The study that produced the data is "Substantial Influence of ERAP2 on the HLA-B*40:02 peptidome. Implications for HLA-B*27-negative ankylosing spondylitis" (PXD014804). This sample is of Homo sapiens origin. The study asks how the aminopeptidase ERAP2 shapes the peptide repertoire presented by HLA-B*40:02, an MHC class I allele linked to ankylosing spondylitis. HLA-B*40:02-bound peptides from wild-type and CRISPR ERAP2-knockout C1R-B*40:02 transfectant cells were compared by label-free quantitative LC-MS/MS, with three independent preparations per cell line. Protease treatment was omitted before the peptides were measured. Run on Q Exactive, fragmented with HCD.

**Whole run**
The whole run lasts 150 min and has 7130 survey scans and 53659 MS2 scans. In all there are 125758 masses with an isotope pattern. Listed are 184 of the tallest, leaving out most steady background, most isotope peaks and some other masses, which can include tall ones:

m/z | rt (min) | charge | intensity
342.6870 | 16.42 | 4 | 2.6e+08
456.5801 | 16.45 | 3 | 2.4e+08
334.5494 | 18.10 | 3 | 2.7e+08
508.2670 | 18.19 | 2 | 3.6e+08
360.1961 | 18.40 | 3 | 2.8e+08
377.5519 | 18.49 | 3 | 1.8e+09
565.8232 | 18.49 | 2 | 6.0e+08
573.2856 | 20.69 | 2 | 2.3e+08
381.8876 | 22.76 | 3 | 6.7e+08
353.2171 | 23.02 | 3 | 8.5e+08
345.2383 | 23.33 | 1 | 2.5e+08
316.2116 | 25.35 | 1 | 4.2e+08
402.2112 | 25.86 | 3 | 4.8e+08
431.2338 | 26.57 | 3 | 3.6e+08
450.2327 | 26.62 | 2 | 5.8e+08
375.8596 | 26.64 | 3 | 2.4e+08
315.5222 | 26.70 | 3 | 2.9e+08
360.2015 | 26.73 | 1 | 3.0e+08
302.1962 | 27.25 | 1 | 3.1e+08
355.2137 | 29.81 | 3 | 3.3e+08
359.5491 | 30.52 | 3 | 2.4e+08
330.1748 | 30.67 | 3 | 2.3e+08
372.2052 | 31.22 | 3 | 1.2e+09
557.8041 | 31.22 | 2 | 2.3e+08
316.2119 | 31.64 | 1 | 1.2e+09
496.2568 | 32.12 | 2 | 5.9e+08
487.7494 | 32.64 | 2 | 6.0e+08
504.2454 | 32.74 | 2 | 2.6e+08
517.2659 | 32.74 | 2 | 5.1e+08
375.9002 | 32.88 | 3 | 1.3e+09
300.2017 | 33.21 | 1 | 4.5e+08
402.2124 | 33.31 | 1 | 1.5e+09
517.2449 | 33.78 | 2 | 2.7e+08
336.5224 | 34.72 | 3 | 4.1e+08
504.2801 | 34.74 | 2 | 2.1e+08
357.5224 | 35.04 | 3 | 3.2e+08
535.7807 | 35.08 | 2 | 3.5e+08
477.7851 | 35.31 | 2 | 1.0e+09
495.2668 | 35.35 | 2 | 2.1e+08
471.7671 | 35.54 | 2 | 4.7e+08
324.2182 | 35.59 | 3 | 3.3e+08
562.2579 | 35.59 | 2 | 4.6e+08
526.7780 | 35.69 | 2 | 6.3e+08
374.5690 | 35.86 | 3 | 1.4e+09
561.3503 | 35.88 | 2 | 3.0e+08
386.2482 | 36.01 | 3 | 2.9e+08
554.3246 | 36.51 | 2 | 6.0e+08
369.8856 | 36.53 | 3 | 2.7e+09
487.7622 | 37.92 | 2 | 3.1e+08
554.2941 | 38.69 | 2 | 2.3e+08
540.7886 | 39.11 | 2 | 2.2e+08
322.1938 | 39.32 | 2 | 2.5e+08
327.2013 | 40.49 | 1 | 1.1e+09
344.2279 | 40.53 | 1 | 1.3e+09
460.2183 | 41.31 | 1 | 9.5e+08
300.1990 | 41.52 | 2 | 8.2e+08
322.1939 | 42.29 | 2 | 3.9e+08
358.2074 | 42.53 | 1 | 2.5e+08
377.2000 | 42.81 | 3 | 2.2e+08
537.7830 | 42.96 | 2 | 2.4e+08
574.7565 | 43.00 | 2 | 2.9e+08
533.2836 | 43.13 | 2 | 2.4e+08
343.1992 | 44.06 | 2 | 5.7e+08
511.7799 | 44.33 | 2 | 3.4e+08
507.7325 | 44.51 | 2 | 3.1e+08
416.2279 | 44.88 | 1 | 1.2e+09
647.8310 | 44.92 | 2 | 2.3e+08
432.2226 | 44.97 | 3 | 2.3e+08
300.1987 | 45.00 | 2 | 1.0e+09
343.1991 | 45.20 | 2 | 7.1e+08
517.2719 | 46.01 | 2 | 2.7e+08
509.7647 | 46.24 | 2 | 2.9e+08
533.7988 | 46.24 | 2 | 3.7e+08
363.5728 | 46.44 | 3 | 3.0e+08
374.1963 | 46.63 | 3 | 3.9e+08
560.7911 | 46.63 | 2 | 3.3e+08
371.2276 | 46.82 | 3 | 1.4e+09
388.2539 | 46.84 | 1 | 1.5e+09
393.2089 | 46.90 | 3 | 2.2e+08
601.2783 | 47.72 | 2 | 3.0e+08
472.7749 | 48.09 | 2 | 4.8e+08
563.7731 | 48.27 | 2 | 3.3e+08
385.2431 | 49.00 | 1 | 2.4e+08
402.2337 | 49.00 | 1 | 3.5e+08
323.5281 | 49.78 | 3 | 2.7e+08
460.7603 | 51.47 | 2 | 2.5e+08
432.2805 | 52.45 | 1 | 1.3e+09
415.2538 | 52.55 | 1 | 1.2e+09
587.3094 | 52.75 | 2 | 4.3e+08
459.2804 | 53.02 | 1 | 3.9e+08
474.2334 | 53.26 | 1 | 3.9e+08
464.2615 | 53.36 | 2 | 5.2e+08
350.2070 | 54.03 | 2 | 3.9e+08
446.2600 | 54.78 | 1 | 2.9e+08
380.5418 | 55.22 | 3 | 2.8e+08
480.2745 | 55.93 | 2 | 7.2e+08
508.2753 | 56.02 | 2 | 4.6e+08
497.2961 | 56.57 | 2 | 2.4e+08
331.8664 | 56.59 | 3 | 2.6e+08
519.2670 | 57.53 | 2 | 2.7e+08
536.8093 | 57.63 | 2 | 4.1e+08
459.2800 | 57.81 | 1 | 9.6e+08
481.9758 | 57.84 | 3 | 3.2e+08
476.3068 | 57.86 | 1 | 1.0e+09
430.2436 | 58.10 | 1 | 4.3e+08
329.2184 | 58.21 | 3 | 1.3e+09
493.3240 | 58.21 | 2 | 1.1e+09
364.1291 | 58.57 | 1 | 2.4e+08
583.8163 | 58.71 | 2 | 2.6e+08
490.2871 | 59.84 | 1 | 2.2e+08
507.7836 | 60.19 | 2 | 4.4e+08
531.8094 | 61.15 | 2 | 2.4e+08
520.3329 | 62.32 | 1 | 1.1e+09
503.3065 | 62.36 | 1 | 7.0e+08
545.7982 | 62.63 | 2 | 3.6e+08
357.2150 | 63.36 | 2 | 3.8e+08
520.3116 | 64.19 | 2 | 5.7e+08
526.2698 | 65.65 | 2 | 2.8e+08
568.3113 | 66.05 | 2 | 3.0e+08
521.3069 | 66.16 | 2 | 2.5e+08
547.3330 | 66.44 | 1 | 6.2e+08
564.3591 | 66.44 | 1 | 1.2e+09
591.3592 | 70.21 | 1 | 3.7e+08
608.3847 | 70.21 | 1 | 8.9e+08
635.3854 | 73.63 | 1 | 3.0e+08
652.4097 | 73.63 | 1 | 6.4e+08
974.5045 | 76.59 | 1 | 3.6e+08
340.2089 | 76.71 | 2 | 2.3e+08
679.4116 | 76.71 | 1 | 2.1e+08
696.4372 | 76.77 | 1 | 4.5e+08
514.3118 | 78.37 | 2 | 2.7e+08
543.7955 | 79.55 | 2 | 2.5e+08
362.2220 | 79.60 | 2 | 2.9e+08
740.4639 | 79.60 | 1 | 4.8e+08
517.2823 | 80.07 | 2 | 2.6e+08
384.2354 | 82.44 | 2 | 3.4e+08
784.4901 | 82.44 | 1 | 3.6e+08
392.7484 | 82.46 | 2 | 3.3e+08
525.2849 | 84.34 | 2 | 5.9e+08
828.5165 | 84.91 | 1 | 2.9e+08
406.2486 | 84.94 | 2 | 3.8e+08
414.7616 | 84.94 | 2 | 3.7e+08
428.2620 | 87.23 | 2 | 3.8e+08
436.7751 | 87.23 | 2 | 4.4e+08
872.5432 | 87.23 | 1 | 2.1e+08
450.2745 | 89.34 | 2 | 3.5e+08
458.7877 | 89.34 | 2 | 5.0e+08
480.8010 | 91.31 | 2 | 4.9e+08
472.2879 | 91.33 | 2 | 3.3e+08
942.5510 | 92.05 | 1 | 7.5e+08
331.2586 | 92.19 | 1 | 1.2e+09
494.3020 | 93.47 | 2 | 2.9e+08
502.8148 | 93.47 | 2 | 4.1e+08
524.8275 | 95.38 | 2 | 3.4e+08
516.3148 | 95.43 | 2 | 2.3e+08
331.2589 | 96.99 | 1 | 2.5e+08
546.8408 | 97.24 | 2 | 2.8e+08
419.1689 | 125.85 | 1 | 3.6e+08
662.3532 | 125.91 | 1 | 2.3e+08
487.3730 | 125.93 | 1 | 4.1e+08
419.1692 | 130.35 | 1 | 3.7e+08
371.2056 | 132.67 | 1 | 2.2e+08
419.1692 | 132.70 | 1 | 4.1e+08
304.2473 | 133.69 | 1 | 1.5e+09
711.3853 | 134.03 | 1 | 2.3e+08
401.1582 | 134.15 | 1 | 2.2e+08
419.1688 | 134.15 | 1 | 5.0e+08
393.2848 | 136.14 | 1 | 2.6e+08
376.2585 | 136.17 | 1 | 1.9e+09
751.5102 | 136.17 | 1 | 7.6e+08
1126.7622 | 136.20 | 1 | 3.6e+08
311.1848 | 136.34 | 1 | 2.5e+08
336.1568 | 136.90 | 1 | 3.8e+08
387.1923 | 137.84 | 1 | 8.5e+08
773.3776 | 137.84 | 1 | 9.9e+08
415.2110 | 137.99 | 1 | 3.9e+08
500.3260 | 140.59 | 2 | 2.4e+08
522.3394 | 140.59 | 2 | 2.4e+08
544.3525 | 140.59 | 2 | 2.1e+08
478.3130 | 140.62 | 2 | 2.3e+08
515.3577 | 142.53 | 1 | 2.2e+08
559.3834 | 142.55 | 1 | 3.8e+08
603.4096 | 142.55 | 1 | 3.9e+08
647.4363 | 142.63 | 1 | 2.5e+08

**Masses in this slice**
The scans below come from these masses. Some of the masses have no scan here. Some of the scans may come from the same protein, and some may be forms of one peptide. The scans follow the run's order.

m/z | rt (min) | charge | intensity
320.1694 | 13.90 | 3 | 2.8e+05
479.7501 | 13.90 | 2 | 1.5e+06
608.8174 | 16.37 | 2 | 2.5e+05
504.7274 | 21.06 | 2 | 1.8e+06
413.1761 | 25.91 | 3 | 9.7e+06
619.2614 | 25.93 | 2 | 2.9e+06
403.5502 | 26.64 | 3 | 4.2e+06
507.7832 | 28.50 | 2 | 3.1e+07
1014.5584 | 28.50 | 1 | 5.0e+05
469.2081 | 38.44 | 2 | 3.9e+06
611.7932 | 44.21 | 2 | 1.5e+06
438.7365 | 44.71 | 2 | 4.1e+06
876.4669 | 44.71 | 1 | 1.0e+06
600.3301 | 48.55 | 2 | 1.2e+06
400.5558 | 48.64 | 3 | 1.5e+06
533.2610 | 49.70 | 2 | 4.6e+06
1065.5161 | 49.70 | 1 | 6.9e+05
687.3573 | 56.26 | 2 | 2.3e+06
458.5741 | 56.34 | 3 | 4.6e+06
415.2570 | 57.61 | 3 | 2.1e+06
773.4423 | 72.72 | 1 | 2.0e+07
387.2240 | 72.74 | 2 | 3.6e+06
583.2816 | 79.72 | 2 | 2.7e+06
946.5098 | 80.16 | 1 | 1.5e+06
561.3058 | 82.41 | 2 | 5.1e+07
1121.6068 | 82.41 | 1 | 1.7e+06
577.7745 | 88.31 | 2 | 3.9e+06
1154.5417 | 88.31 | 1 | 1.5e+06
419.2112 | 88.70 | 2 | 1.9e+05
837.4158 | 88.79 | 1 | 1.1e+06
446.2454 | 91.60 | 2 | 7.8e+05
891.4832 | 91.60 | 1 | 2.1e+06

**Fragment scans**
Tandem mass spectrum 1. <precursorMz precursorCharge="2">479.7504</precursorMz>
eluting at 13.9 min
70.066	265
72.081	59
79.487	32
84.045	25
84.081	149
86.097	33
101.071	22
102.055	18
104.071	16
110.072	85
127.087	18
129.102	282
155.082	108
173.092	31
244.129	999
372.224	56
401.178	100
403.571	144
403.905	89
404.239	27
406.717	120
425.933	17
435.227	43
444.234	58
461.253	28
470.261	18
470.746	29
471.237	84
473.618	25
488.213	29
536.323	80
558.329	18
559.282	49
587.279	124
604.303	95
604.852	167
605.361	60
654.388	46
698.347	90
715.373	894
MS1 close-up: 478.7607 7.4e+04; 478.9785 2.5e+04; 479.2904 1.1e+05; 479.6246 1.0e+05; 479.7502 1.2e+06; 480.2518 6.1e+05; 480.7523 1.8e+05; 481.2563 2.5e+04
Matches:
1) REDSVKPGA, secure
Protein: Heterogeneous nuclear ribonucleoprotein A3 (HNRNPA3, P51991)
Marked peaks: 244.129 -> y3, 715.373 -> b6, 70.066 -> imm(P), 84.081 -> imm(K-17), 587.279 -> b5, 406.717 -> b7^2+, 155.082 -> internal PG, 401.178 -> b3, 698.347 -> b6-17, 471.237 -> prec-17^2+, 72.081 -> imm(V), 372.224 -> y4, 559.282 -> a5, 435.227 -> b8^2+, 470.746 -> prec-18^2+, 488.213 -> b4, 84.045 -> imm(E-18), 102.055 -> imm(E), 558.329 -> y6, 127.087 -> internal PG-28

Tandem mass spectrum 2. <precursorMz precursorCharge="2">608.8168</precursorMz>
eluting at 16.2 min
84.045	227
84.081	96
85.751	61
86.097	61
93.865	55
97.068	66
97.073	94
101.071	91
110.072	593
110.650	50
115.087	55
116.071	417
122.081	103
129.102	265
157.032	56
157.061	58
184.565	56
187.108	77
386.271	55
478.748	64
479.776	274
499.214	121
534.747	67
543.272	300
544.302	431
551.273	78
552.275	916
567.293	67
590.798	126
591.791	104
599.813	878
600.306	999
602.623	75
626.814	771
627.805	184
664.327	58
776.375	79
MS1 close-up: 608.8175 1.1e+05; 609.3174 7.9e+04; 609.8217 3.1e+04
Matches: none found

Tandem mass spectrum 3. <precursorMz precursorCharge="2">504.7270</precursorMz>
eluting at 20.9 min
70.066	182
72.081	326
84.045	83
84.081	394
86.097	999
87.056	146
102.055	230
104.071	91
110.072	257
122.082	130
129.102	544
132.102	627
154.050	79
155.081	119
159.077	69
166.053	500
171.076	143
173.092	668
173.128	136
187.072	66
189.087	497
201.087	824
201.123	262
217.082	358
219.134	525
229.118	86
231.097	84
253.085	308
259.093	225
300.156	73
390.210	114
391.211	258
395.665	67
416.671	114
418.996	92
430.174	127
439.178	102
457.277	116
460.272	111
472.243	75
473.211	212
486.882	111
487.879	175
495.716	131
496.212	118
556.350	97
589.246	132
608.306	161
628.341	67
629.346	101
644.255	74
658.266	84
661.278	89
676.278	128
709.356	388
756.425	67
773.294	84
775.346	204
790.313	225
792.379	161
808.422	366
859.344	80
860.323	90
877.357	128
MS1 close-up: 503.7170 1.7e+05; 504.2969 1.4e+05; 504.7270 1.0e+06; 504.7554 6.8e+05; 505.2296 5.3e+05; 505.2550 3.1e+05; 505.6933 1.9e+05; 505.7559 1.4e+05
Matches:
1) SEKEDSNSL, secure
Protein: Rab9 effector protein with kelch motifs (RABEPK, Q7Z6M1)
Marked peaks: 86.097 -> imm(L/I), 132.102 -> y1, 219.134 -> y2, 189.087 -> a2, 84.081 -> imm(K-17), 217.082 -> b2, 201.123 -> y2-18, 102.055 -> imm(E), 790.313 -> b7, 775.346 -> y7-17, 792.379 -> y7, 87.056 -> imm(N), 589.246 -> b5, 495.716 -> prec-18^2+, 676.278 -> b6, 877.357 -> b8, 430.174 -> b8-18^2+, 496.212 -> prec-17^2+, 439.178 -> b8^2+, 860.323 -> b8-17, 773.294 -> b7-17, 658.266 -> b6-18, 84.045 -> imm(E-18), 859.344 -> b8-18, 395.665 -> b7^2+
Apparently also in the isolation window: AEVTKQVSM(+15.99) (2+, m/z 504.75): 166.053 -> y1, 201.087 -> b2, 253.085 -> y2, 300.156 -> b3, 608.306 -> y5, 709.356 -> y6, 756.425 -> b7, 808.422 -> y7

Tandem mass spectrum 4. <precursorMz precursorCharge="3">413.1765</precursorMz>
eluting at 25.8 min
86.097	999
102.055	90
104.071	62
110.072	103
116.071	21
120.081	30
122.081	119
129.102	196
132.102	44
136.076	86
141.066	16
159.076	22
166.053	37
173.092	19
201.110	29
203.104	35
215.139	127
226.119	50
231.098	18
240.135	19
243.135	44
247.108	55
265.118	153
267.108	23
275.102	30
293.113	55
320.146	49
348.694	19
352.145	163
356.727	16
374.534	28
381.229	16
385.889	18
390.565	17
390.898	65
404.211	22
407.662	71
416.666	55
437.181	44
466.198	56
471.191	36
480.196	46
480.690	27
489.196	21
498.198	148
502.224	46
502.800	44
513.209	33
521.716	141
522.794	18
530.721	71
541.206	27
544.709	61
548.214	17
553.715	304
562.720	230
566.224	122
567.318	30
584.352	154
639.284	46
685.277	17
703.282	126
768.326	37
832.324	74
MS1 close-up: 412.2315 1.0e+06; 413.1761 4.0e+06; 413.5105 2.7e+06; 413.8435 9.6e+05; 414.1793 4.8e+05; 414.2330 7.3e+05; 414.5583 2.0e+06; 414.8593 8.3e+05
Matches:
1) IEYEHERDM(+15.99), secure
Protein: U1 small nuclear ribonucleoprotein 70 kDa (SNRNP70, P08621)
Marked peaks: 86.097 -> imm(L/I), 553.715 -> y8-18^2+, 562.720 -> y8^2+, 352.145 -> y5^2+, 265.118 -> internal EY-28, 498.198 -> y7^2+, 215.139 -> a2, 703.282 -> y5, 566.224 -> y4, 110.072 -> imm(H), 102.055 -> imm(E), 136.076 -> imm(Y), 832.324 -> y6, 407.662 -> y6-18^2+, 530.721 -> y8-64^2+, 466.198 -> y7-64^2+, 293.113 -> internal EY, 416.666 -> y6^2+, 320.146 -> y5-64^2+, 639.284 -> y5-64, 502.224 -> y4-64, 437.181 -> y3, 243.135 -> b2, 768.326 -> y6-64, 166.053 -> y1, 275.102 -> y4-17^2+, 267.108 -> internal EH, 489.196 -> y7-18^2+, 548.214 -> y4-18, 685.277 -> y5-18

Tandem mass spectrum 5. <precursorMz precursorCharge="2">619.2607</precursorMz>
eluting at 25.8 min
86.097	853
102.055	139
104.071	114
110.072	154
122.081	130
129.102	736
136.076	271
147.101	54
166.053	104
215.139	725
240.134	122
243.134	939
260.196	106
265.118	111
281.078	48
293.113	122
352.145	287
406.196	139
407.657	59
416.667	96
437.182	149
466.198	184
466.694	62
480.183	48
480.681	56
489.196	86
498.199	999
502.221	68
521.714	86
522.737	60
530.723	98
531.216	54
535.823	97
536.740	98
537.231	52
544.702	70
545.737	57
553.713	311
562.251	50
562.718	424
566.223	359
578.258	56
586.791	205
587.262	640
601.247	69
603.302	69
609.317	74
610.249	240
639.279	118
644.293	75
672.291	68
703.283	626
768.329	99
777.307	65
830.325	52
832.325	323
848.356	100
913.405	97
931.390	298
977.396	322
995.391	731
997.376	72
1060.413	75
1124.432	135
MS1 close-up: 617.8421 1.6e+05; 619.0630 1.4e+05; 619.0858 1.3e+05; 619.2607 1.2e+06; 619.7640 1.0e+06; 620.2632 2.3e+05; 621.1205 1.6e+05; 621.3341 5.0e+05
Same neutral mass as scan 4, in a different charge state and at about the same time. Shared peaks include scan 4's y3, y4, y5, y5^2+, y6, y6^2+, y7^2+ and y8^2+.
Matches:
1) IEYEHERDM(+15.99), secure
Protein: U1 small nuclear ribonucleoprotein 70 kDa (SNRNP70, P08621)
Marked peaks: 498.199 -> y7^2+, 243.134 -> b2, 86.097 -> imm(L/I), 995.391 -> y7, 215.139 -> a2, 587.262 -> prec-64^2+, 703.283 -> y5, 562.718 -> y8^2+, 566.223 -> y4, 832.325 -> y6, 553.713 -> y8-18^2+, 931.390 -> y7-64, 352.145 -> y5^2+, 136.076 -> imm(Y), 466.198 -> y7-64^2+, 110.072 -> imm(H), 437.182 -> y3, 406.196 -> b3, 102.055 -> imm(E), 1124.432 -> y8, 293.113 -> internal EY, 265.118 -> internal EY-28, 166.053 -> y1, 768.329 -> y6-64, 536.740 -> b8^2+, 530.723 -> y8-64^2+, 416.667 -> y6^2+, 489.196 -> y7-18^2+, 407.657 -> y6-18^2+, 281.078 -> y2

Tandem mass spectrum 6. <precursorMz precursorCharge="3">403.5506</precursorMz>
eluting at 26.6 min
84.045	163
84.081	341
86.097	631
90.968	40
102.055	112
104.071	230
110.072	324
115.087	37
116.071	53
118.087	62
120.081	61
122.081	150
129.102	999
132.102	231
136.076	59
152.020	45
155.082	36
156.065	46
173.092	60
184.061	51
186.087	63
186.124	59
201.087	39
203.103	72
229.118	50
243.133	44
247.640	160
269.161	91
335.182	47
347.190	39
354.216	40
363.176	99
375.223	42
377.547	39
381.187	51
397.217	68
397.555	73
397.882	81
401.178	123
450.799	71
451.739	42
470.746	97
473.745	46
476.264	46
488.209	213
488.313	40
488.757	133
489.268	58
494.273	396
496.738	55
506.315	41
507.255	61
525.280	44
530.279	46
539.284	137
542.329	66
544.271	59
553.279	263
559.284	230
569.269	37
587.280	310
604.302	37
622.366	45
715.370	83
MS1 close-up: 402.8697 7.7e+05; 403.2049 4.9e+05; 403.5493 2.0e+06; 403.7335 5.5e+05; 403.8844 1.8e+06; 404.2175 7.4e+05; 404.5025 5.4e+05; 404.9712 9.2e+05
Relative to scan 1, this peptide measures about 250.14 Da heavier. The peaks in common include that scan's b3, b4, b5 and b6. Moved by the same mass: that scan's y3 to 494.273 (y5 here), y4 to 622.366 (y6 here).
Matches:
1) REDSVKPGAHL, secure
Protein: Heterogeneous nuclear ribonucleoprotein A3 (HNRNPA3, P51991)
Marked peaks: 86.097 -> imm(L/I), 494.273 -> y5, 84.081 -> imm(K-17), 110.072 -> imm(H), 587.280 -> b5, 132.102 -> y1, 559.284 -> a5, 488.209 -> b4, 84.045 -> imm(E-18), 247.640 -> y5^2+, 401.178 -> b3, 102.055 -> imm(E), 363.176 -> internal PGAH, 470.746 -> b9^2+, 269.161 -> y2, 715.370 -> b6, 397.217 -> y4, 622.366 -> y6, 354.216 -> internal KPGA, 569.269 -> b5-18, 155.082 -> internal PG

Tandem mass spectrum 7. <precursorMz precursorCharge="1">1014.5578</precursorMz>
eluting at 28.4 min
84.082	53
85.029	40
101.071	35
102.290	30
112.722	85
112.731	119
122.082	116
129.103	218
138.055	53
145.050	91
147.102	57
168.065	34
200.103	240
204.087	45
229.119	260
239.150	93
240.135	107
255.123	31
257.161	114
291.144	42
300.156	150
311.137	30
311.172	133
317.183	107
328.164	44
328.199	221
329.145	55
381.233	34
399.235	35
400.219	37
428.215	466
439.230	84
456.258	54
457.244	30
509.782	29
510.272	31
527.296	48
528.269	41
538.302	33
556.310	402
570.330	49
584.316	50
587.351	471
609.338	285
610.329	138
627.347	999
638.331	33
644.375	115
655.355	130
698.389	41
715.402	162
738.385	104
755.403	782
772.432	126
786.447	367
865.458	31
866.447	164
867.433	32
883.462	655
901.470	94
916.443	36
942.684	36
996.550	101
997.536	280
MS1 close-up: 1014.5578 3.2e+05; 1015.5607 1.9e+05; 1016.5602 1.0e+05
Matches:
1) VEAQKAQQL, secure
Protein: Targeting protein for Xklp2 (TPX2, Q9ULW0)
Marked peaks: 627.347 -> b6, 755.403 -> b7, 883.462 -> b8, 587.351 -> y5, 428.215 -> b4, 556.310 -> b5, 786.447 -> y7, 609.338 -> b6-18, 997.536 -> prec-17, 229.119 -> b2, 200.103 -> internal AQ, 328.199 -> internal AQK, 300.156 -> b3, 257.161 -> internal QK, 738.385 -> b7-17, 996.550 -> prec-18, 329.145 -> internal EAQ, 456.258 -> internal QKAQ, 84.082 -> imm(K-17), 570.330 -> y5-17, 328.164 -> internal AQQ, 698.389 -> y6-17, 400.219 -> a4, 101.071 -> imm(Q), 399.235 -> internal AQKA, 538.302 -> b5-18, 865.458 -> b8-18, 457.244 -> internal EAQK, 311.137 -> internal EAQ-18

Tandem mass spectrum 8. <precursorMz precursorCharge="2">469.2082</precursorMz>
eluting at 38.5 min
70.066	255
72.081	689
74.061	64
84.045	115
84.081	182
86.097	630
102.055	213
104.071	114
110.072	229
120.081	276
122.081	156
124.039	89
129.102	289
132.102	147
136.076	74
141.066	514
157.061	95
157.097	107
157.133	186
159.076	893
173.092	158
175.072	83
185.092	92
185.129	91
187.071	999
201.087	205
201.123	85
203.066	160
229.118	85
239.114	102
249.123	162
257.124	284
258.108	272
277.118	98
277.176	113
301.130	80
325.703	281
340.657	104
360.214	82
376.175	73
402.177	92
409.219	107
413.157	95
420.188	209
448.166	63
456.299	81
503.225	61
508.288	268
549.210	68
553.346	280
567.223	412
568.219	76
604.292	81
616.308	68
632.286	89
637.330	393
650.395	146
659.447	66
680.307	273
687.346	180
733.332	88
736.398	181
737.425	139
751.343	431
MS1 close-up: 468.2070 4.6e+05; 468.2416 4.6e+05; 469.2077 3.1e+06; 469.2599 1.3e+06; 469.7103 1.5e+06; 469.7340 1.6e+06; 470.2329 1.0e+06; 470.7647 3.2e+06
Matches:
1) GEALM(+15.99)YHT, secure
Protein: Cyclic AMP-responsive element-binding protein 3-like protein 2 (CREB3L2, Q70SY1)
Marked peaks: 187.071 -> b2, 159.076 -> a2, 86.097 -> imm(L/I), 751.343 -> y6, 567.223 -> y4, 257.124 -> y2, 680.307 -> y5, 258.108 -> b3, 110.072 -> imm(H), 102.055 -> y1-18, 420.188 -> y3, 201.087 -> internal EA, 157.133 -> internal AL-28, 687.346 -> y6-64, 173.092 -> internal EA-28, 84.045 -> imm(E-18), 340.657 -> y5^2+, 239.114 -> y2-18, 402.177 -> y3-18, 185.129 -> internal AL, 733.332 -> y6-18, 301.130 -> internal YH, 136.076 -> imm(Y), 376.175 -> y6^2+, 549.210 -> y4-18, 616.308 -> y5-64, 74.061 -> imm(T), 448.166 -> internal M(+15.99)YH, 503.225 -> y4-64

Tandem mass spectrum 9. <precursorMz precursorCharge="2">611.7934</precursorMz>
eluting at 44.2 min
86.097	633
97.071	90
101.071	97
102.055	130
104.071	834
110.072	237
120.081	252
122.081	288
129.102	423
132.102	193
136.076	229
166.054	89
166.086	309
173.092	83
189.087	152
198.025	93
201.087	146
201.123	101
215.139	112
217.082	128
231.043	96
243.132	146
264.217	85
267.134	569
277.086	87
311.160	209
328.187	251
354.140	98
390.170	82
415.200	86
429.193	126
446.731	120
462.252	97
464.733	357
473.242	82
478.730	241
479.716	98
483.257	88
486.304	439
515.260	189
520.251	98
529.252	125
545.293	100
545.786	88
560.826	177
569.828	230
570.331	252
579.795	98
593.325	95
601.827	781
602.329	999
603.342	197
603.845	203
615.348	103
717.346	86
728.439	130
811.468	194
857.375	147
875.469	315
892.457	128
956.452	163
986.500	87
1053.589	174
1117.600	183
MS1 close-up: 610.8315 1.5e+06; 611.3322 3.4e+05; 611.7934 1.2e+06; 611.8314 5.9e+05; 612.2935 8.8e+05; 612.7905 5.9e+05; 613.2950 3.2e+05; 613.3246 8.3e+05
Matches:
1) SEHKVM(+15.99)EVTF, secure
Protein: FMR1-interacting protein NUFIP2 (NUFIP2, Q7Z417)
Marked peaks: 267.134 -> y2, 166.086 -> y1, 120.081 -> imm(F), 478.730 -> b8^2+, 110.072 -> imm(H), 956.452 -> b8, 189.087 -> a2, 857.375 -> b7, 102.055 -> imm(E), 892.457 -> b8-64, 217.082 -> b2, 429.193 -> b7^2+, 529.252 -> b9^2+, 354.140 -> b3, 579.795 -> prec-64^2+, 520.251 -> b9-18^2+

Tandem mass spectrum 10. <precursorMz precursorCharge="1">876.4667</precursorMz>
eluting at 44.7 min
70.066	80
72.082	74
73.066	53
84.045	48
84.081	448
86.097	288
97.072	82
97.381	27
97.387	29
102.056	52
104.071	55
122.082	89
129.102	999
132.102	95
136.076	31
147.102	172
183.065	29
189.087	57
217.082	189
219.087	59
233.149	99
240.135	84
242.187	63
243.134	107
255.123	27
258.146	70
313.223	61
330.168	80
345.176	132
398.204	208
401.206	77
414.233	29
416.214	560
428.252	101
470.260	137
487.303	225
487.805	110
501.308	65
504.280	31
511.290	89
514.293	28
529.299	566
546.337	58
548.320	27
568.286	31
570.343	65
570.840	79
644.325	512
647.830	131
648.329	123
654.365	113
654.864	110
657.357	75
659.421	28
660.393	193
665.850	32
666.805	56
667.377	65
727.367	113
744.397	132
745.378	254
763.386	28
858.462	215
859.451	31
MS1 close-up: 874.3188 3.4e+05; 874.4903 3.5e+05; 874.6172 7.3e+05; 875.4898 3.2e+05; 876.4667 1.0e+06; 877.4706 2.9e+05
Matches:
1) SEKALDTL, secure
Protein: Cell division cycle protein 27 homolog (CDC27, P30260)
Marked peaks: 529.299 -> b5, 416.214 -> b4, 644.325 -> b6, 84.081 -> imm(K-17), 86.097 -> imm(L/I), 745.378 -> b7, 858.462 -> prec-18, 398.204 -> b4-18, 660.393 -> y6, 217.082 -> b2, 345.176 -> b3, 727.367 -> b7-18, 428.252 -> internal KALD, 233.149 -> y2, 132.102 -> y1, 511.290 -> b5-18, 240.135 -> internal EK-18, 330.168 -> y3-18, 401.206 -> internal ALDT, 258.146 -> internal EK, 313.223 -> internal KAL, 189.087 -> a2, 102.056 -> imm(E), 84.045 -> imm(E-18)

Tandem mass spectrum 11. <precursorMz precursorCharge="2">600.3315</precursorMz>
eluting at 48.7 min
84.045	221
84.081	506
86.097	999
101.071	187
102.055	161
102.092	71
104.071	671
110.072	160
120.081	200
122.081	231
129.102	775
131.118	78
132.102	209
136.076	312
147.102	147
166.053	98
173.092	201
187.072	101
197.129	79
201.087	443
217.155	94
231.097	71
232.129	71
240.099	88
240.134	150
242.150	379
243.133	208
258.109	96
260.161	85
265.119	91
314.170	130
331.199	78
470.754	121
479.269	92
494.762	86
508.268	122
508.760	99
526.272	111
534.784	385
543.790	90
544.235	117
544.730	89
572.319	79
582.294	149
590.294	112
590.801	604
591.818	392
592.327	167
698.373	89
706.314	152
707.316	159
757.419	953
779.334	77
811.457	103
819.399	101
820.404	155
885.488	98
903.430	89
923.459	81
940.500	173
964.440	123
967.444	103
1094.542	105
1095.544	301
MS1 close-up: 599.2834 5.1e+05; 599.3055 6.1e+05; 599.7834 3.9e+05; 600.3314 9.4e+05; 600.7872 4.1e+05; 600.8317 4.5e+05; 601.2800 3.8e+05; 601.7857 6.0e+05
Matches:
1) KERHFLEQL, secure
Protein: TATA-binding protein-associated factor 172 (BTAF1, O14981)
Marked peaks: 86.097 -> imm(L/I), 84.081 -> imm(K-17), 591.818 -> prec-17^2+, 534.784 -> b8^2+, 242.150 -> y2-18, 84.045 -> imm(E-18), 132.102 -> y1, 243.133 -> y2-17, 120.081 -> imm(F), 101.071 -> imm(Q), 940.500 -> b7, 102.055 -> imm(E), 110.072 -> imm(H), 240.134 -> b2-18, 470.754 -> b7^2+, 526.272 -> b8-17^2+, 811.457 -> b6, 698.373 -> b5, 260.161 -> y2

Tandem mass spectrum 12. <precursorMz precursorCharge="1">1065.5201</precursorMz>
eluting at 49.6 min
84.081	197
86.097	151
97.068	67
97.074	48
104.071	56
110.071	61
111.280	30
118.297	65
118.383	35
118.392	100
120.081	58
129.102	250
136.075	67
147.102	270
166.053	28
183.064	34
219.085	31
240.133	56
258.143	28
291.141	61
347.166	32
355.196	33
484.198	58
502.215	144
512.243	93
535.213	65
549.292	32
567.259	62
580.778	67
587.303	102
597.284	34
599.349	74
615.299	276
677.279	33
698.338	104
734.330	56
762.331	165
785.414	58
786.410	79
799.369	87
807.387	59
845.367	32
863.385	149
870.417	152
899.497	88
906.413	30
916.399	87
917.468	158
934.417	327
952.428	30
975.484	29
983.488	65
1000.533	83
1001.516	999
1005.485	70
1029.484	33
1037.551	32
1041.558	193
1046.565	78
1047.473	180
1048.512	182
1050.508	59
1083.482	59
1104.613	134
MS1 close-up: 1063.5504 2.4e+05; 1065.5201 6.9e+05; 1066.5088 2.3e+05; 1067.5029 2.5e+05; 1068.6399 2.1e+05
Matches:
1) KEEDIM(+15.99)TAL, probable
Protein: Sterile alpha motif domain-containing protein 9 (SAMD9, Q5K651)
Marked peaks: 1001.516 -> prec-64, 934.417 -> b8, 615.299 -> b5, 84.081 -> imm(K-17), 762.331 -> b6, 870.417 -> b8-64, 86.097 -> imm(L/I), 863.385 -> b7, 502.215 -> b4, 698.338 -> b6-64, 587.303 -> a5, 916.399 -> b8-18, 484.198 -> b4-18, 597.284 -> b5-18, 845.367 -> b7-18, 258.143 -> b2

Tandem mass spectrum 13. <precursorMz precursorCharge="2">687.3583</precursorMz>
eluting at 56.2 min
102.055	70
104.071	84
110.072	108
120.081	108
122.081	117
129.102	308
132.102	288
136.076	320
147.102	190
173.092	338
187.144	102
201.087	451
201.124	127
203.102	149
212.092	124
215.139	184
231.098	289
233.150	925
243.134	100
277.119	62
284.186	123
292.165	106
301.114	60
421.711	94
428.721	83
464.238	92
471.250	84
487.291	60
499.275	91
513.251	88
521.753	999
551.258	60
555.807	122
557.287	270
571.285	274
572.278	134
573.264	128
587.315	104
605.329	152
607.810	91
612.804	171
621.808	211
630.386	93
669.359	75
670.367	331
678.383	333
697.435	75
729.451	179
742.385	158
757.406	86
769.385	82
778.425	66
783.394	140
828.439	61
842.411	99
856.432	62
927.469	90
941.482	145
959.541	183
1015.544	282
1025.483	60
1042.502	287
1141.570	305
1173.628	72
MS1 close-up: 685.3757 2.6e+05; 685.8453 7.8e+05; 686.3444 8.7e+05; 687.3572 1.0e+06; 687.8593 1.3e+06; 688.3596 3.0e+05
Matches:
1) AEYKIHNADVTL, secure
Protein: Developmentally-regulated GTP-binding protein 1 (DRG1, Q9Y295)
Marked peaks: 521.753 -> b9^2+, 233.150 -> y2, 201.087 -> b2, 173.092 -> a2, 136.076 -> imm(Y), 1141.570 -> b10, 132.102 -> y1, 1042.502 -> b9, 571.285 -> b10^2+, 621.808 -> b11^2+, 215.139 -> y2-18, 612.804 -> b11-18^2+, 742.385 -> b6, 605.329 -> b5, 201.124 -> internal VT, 110.072 -> imm(H), 292.165 -> internal YK, 587.315 -> y10^2+, 464.238 -> b8^2+, 927.469 -> b8, 428.721 -> b7^2+, 769.385 -> y7, 1173.628 -> y10, 102.055 -> imm(E), 856.432 -> b7, 828.439 -> a7, 301.114 -> internal NAD

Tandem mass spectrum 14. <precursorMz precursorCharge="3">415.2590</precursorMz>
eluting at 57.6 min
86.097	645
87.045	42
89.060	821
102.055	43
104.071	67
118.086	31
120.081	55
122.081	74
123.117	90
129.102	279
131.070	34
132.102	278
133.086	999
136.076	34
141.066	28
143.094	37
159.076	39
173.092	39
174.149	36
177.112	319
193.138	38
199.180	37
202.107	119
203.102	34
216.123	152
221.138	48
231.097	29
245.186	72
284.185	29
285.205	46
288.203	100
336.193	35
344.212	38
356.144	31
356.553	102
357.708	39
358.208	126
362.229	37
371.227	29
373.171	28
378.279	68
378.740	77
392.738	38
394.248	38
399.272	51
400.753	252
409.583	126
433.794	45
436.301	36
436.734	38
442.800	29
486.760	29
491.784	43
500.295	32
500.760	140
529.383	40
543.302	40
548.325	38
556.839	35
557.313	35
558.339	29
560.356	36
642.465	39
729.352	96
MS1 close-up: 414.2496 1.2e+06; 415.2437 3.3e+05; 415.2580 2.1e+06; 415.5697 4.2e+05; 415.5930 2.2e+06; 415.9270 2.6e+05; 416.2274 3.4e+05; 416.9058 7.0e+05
Matches:
1) KEDSGKIKLLL, probable
Protein: Zinc finger protein AEBP2 (AEBP2, Q6ZN18)
Marked peaks: 86.097 -> imm(L/I), 132.102 -> y1, 409.583 -> prec-17^3+, 245.186 -> y2, 491.784 -> b9-17^2+, 102.055 -> imm(E), 548.325 -> b10-17^2+, 436.301 -> y8^2+, 556.839 -> b10^2+, 500.295 -> b9^2+, 356.144 -> b3-17, 558.339 -> y10^2+, 373.171 -> b3

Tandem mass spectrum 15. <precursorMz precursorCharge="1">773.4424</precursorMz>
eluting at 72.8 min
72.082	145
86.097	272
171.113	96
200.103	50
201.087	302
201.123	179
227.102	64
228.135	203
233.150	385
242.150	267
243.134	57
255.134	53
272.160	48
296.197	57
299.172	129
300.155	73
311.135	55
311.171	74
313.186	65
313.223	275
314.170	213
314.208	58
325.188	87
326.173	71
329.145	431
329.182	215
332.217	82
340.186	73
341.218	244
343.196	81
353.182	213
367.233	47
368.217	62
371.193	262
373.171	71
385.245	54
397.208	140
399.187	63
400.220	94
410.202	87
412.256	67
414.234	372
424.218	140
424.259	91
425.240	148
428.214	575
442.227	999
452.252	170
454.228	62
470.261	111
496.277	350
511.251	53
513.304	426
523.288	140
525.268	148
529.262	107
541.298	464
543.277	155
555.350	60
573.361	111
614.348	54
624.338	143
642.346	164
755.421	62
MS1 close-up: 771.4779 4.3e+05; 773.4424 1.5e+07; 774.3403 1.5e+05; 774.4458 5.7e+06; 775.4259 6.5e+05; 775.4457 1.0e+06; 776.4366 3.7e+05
Matches:
1) AEIGAVTL, secure
Protein: tRNA-splicing endonuclease subunit Sen34 (TSEN34, Q9BSV6)
Marked peaks: 442.227 -> b5, 541.298 -> b6, 513.304 -> a6, 233.150 -> y2, 414.234 -> a5, 201.087 -> b2, 86.097 -> imm(L/I), 242.150 -> internal IGA, 371.193 -> b4, 341.218 -> internal IGAV, 329.182 -> internal GAVT, 353.182 -> b4-18, 314.170 -> b3, 228.135 -> internal GAV, 642.346 -> b7, 72.082 -> imm(V), 624.338 -> b7-18, 523.288 -> b6-18, 424.218 -> b5-18, 573.361 -> y6, 332.217 -> y3, 343.196 -> a4, 300.155 -> internal EIG, 555.350 -> y6-18, 314.208 -> y3-18, 385.245 -> y4-18, 614.348 -> a7, 272.160 -> internal AVT

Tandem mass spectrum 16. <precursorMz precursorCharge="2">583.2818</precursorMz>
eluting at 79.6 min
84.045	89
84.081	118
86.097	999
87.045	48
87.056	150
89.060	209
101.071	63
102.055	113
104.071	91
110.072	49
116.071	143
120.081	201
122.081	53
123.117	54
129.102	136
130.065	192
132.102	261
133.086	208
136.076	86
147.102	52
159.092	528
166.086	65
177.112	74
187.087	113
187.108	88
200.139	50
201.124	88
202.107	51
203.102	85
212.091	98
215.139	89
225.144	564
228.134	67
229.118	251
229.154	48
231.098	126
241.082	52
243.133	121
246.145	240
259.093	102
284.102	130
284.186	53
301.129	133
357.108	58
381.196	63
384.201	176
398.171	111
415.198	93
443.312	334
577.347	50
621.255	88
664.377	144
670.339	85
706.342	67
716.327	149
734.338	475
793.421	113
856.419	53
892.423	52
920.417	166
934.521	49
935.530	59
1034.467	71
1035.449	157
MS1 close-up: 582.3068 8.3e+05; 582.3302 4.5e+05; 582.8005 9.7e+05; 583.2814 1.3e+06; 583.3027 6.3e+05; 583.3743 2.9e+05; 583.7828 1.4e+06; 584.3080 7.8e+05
Matches:
1) KEM(+15.99)ESIWNL, secure
Protein: FMR1-interacting protein NUFIP2 (NUFIP2, Q7Z417)
Marked peaks: 86.097 -> imm(L/I), 159.092 -> imm(W), 734.338 -> b6, 132.102 -> y1, 229.118 -> y2-17, 246.145 -> y2, 920.417 -> b7, 87.056 -> imm(N), 716.327 -> b6-18, 84.081 -> imm(K-17), 102.055 -> imm(E), 415.198 -> y3-17, 84.045 -> imm(E-18), 621.255 -> b5, 670.339 -> b6-64, 1034.467 -> b8, 706.342 -> a6, 228.134 -> y2-18, 856.419 -> b7-64, 892.423 -> a7

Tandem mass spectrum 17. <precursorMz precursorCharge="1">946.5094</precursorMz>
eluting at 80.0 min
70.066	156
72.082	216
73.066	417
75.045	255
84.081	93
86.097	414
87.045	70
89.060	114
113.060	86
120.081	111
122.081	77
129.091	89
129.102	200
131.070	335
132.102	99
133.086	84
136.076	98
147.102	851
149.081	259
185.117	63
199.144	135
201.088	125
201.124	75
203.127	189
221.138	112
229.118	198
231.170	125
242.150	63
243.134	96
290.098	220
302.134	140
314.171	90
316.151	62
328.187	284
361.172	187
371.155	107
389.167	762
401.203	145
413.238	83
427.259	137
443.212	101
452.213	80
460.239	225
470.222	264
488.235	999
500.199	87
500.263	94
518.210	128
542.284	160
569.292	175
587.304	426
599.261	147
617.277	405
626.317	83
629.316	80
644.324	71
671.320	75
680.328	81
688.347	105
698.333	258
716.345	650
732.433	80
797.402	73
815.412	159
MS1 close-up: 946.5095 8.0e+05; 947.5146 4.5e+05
Matches:
1) AEVTSVEVL, secure
Protein: Putative protein ZNF815 (ZNF815P, A8K554)
Marked peaks: 488.235 -> b5, 716.345 -> b7, 587.304 -> b6, 86.097 -> imm(L/I), 328.187 -> internal VEV, 470.222 -> b5-18, 698.333 -> b7-18, 460.239 -> a5, 72.082 -> imm(V), 569.292 -> b6-18, 815.412 -> b8, 401.203 -> b4, 201.088 -> b2, 231.170 -> y2, 688.347 -> a7, 132.102 -> y1, 797.402 -> b8-18, 316.151 -> internal SVE

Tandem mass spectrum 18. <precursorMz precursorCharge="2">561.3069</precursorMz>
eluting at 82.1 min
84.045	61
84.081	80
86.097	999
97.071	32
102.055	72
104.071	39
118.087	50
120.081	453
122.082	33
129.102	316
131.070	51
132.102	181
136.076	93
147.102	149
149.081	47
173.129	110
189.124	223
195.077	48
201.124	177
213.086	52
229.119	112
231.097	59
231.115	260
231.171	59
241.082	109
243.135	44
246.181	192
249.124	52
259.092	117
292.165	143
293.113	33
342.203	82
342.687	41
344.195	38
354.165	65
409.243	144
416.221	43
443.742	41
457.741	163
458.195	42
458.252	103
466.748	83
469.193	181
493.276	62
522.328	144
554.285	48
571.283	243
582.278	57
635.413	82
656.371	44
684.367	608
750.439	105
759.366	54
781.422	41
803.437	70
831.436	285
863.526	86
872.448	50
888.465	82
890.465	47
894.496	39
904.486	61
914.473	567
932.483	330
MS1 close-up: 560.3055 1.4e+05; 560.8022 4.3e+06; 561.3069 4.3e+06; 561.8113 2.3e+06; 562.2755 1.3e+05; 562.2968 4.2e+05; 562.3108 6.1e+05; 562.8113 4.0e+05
Matches:
1) EELDIIYKV, secure
Protein: Developmentally-regulated GTP-binding protein 1 (DRG1, Q9Y295)
Marked peaks: 86.097 -> imm(L/I), 246.181 -> y2, 469.193 -> b4-18, 409.243 -> y3, 522.328 -> y4, 259.092 -> b2, 241.082 -> b2-18, 750.439 -> y6, 136.076 -> imm(Y), 863.526 -> y7, 635.413 -> y5, 342.203 -> internal LDI, 84.081 -> imm(K-17), 102.055 -> a1, 354.165 -> b3-18, 84.045 -> imm(E-18), 231.097 -> a2, 582.278 -> b5-18, 118.087 -> y1

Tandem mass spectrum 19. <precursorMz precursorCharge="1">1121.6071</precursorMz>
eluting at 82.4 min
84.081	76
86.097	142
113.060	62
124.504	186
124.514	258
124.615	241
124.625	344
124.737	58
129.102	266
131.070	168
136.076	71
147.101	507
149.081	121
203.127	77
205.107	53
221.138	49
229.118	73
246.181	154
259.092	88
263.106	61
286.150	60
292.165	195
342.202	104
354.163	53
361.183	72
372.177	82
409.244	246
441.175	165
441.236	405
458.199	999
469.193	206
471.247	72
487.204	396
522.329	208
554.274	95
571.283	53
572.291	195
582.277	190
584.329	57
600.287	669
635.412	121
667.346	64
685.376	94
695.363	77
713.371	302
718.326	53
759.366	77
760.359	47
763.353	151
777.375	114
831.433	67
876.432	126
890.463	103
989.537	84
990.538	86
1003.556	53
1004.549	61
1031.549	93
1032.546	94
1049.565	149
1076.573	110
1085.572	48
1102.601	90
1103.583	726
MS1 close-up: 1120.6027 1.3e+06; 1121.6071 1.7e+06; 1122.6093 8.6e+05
Same neutral mass as scan 18, at another charge and at about the same time. Shared peaks include that scan's b2, y2, y3, y4 and y5.
Matches:
1) EELDIIYKV, secure
Protein: Developmentally-regulated GTP-binding protein 1 (DRG1, Q9Y295)
Marked peaks: 600.287 -> b5, 487.204 -> b4, 713.371 -> b6, 409.244 -> y3, 522.329 -> y4, 469.193 -> b4-18, 572.291 -> a5, 582.277 -> b5-18, 246.181 -> y2, 86.097 -> imm(L/I), 876.432 -> b7, 635.412 -> y5, 342.202 -> internal LDI, 685.376 -> a6, 259.092 -> b2, 372.177 -> b3, 695.363 -> b6-18, 84.081 -> imm(K-17), 471.247 -> internal ELDI, 136.076 -> imm(Y)

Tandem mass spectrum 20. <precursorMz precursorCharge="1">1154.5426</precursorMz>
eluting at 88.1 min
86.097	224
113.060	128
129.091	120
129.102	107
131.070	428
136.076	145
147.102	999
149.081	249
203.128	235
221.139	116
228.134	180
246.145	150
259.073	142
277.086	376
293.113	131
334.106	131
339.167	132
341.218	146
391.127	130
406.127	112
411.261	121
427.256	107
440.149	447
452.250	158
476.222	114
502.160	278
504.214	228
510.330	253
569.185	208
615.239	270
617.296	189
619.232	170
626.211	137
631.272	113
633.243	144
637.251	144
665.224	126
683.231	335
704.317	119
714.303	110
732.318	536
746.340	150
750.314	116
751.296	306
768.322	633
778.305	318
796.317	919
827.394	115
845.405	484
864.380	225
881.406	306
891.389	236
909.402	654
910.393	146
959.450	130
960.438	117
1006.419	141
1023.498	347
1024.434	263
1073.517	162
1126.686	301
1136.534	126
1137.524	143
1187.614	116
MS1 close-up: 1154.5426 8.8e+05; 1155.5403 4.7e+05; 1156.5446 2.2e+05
Matches:
1) YEM(+15.99)EGGLLNL, secure
Protein: Coiled-coil domain-containing protein 28B (CCDC28B, Q9BUN5)
Marked peaks: 796.317 -> b7, 909.402 -> b8, 768.322 -> a7, 732.318 -> b7-64, 845.405 -> y8-17, 440.149 -> b3, 683.231 -> b6, 778.305 -> b7-18, 881.406 -> a8, 891.389 -> b8-18, 86.097 -> imm(L/I), 569.185 -> b4, 228.134 -> y2-18, 619.232 -> b6-64, 246.145 -> y2, 341.218 -> y3-18, 136.076 -> imm(Y), 1137.524 -> prec-17, 1006.419 -> b9-17, 626.211 -> b5, 293.113 -> b2, 334.106 -> internal M(+15.99)EG, 391.127 -> internal M(+15.99)EGG, 959.450 -> b9-64, 665.224 -> b6-18, 1136.534 -> prec-18, 406.127 -> internal EM(+15.99)E

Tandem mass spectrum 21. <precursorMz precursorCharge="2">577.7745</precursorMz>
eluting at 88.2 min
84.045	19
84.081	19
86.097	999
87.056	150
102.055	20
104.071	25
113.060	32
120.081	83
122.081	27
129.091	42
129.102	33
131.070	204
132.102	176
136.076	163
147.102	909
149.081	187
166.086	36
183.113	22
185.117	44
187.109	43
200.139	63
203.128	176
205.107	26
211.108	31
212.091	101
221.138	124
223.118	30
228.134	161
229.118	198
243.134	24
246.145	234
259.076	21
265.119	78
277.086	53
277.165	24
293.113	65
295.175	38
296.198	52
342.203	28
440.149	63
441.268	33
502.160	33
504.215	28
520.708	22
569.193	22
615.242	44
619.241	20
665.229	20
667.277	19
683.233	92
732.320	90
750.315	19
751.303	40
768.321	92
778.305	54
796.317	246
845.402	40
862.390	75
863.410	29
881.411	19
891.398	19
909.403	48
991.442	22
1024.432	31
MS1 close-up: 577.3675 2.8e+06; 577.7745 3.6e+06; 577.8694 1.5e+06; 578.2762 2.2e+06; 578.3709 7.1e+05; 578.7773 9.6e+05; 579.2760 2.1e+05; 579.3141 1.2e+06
Same neutral mass as scan 20, in a different charge state and at about the same time. The peaks in common include scan 20's b2, b3, b4, b6, b7, b8 and y2.
Matches:
1) YEM(+15.99)EGGLLNL, secure
Protein: Coiled-coil domain-containing protein 28B (CCDC28B, Q9BUN5)
Marked peaks: 86.097 -> imm(L/I), 796.317 -> b7, 246.145 -> y2, 229.118 -> y2-17, 132.102 -> y1, 136.076 -> imm(Y), 228.134 -> y2-18, 87.056 -> imm(N), 768.321 -> a7, 683.233 -> b6, 732.320 -> b7-64, 265.119 -> a2, 293.113 -> b2, 440.149 -> b3, 778.305 -> b7-18, 277.086 -> internal EM(+15.99), 909.403 -> b8, 845.402 -> y8-17, 342.203 -> y3-17, 569.193 -> b4, 259.076 -> internal EM(+15.99)-18, 665.229 -> b6-18, 102.055 -> imm(E), 619.241 -> b6-64, 881.411 -> a8, 84.045 -> imm(E-18), 891.398 -> b8-18

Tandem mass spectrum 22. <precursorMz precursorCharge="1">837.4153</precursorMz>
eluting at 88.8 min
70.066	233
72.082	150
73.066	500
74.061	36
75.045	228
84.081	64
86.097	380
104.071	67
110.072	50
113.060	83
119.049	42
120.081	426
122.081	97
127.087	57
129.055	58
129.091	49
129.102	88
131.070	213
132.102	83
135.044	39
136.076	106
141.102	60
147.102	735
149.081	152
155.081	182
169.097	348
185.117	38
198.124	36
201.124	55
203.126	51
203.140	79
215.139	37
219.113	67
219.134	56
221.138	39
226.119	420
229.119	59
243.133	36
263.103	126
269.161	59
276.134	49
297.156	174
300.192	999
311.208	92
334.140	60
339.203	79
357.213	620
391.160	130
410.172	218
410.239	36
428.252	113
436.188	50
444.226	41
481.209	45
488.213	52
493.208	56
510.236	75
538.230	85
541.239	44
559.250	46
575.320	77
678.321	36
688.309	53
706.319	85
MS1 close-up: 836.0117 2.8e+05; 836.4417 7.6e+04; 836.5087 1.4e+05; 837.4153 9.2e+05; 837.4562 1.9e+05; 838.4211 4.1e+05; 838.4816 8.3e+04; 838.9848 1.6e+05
Matches:
1) FDFAGPAI, secure
Protein: Non-selective voltage-gated ion channel VDAC2 (VDAC2, P45880)
Marked peaks: 300.192 -> y3, 357.213 -> y4, 120.081 -> imm(F), 226.119 -> internal AGP, 86.097 -> imm(L/I), 169.097 -> internal PA, 70.066 -> imm(P), 410.172 -> b3, 155.081 -> internal GP, 297.156 -> internal AGPA, 391.160 -> internal DFAG, 263.103 -> b2, 428.252 -> y5, 538.230 -> b5, 706.319 -> b7, 132.102 -> y1, 203.140 -> y2, 339.203 -> y4-18, 575.320 -> y6, 510.236 -> a5, 219.113 -> internal FA, 334.140 -> internal DFA, 141.102 -> internal PA-28, 127.087 -> internal GP-28, 688.309 -> b7-18, 276.134 -> internal FAG, 481.209 -> b4, 678.321 -> a7

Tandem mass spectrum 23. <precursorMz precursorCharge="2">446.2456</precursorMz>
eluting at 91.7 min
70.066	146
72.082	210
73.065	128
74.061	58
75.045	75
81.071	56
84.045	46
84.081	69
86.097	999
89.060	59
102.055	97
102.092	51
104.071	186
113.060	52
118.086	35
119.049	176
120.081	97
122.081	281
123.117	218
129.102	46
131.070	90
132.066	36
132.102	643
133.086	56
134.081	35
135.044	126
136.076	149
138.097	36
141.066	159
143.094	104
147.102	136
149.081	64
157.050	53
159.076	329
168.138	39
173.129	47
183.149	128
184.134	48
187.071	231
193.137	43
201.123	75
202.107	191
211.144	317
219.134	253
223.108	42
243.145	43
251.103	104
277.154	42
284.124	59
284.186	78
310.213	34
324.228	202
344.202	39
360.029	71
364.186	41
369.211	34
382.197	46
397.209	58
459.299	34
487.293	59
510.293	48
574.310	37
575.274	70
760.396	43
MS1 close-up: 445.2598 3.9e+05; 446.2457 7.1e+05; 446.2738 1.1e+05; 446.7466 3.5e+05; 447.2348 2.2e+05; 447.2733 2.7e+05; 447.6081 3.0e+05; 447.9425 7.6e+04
Matches:
1) GEPLIYSL, secure
Protein: Aladin (AAAS, Q9NRG9)
Marked peaks: 86.097 -> imm(L/I), 132.102 -> y1, 159.076 -> a2, 211.144 -> internal PL, 219.134 -> y2, 187.071 -> b2, 324.228 -> internal PLI, 136.076 -> imm(Y), 70.066 -> imm(P), 183.149 -> internal PL-28, 251.103 -> internal YS, 102.055 -> imm(E), 201.123 -> y2-18, 487.293 -> internal PLIY, 284.124 -> b3, 397.209 -> b4, 510.293 -> b5, 84.045 -> imm(E-18), 382.197 -> y3, 760.396 -> b7, 277.154 -> internal IY, 223.108 -> internal YS-28, 364.186 -> y3-18, 369.211 -> a4

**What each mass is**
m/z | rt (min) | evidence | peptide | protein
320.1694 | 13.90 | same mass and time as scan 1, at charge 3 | REDSVKPGA | HNRNPA3
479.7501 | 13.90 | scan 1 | REDSVKPGA | HNRNPA3
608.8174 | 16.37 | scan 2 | unknown | -
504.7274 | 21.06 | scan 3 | SEKEDSNSL | RABEPK
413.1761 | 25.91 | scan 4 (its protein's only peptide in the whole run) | IEYEHERDM(+15.99) | SNRNP70 (rests on one peptide)
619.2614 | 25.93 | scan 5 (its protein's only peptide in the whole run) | IEYEHERDM(+15.99) | SNRNP70 (rests on one peptide)
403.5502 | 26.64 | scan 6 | REDSVKPGAHL | HNRNPA3
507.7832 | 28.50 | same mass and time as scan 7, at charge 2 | VEAQKAQQL | TPX2
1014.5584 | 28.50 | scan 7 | VEAQKAQQL | TPX2
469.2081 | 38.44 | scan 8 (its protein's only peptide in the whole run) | GEALM(+15.99)YHT | CREB3L2 (rests on one peptide)
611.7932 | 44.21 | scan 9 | SEHKVM(+15.99)EVTF | NUFIP2
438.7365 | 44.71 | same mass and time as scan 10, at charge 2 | SEKALDTL | CDC27
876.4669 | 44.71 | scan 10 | SEKALDTL | CDC27
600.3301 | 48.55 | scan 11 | KERHFLEQL | BTAF1
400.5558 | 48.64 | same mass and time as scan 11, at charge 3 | KERHFLEQL | BTAF1
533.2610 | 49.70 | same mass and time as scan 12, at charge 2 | KEEDIM(+15.99)TAL | SAMD9
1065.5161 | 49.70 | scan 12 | KEEDIM(+15.99)TAL | SAMD9
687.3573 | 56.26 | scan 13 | AEYKIHNADVTL | DRG1
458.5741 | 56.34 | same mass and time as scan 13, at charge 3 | AEYKIHNADVTL | DRG1
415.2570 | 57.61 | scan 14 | KEDSGKIKLLL | AEBP2
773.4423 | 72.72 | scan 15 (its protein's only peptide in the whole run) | AEIGAVTL | TSEN34 (rests on one peptide)
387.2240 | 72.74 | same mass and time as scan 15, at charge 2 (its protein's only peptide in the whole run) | AEIGAVTL | TSEN34 (rests on one peptide)
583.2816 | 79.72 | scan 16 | KEM(+15.99)ESIWNL | NUFIP2
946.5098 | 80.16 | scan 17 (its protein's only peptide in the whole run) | AEVTSVEVL | ZNF815P (rests on one peptide)
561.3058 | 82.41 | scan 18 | EELDIIYKV | DRG1
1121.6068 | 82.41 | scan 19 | EELDIIYKV | DRG1
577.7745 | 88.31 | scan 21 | YEM(+15.99)EGGLLNL | CCDC28B
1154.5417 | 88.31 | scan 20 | YEM(+15.99)EGGLLNL | CCDC28B
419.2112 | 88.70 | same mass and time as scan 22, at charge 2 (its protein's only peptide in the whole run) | FDFAGPAI | VDAC2 (rests on one peptide)
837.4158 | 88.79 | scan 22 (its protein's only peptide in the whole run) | FDFAGPAI | VDAC2 (rests on one peptide)
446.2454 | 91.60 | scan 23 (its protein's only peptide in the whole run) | GEPLIYSL | AAAS (rests on one peptide)
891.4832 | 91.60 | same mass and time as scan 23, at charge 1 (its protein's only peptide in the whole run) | GEPLIYSL | AAAS (rests on one peptide)

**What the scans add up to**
- Scans 1 and 6: 2 peptides of Heterogeneous nuclear ribonucleoprotein A3 (HNRNPA3, P51991). These scans cover residues 113-123 of its 378 residues.
- Scans 9 and 16: 2 peptides of FMR1-interacting protein NUFIP2 (NUFIP2, Q7Z417). These scans cover residues 527-536 and 667-675 of its 695 residues.
- Scans 13, 18 and 19: 2 peptides of Developmentally-regulated GTP-binding protein 1 (DRG1, Q9Y295). These scans cover residues 210-221 and 256-264 of its 367 residues.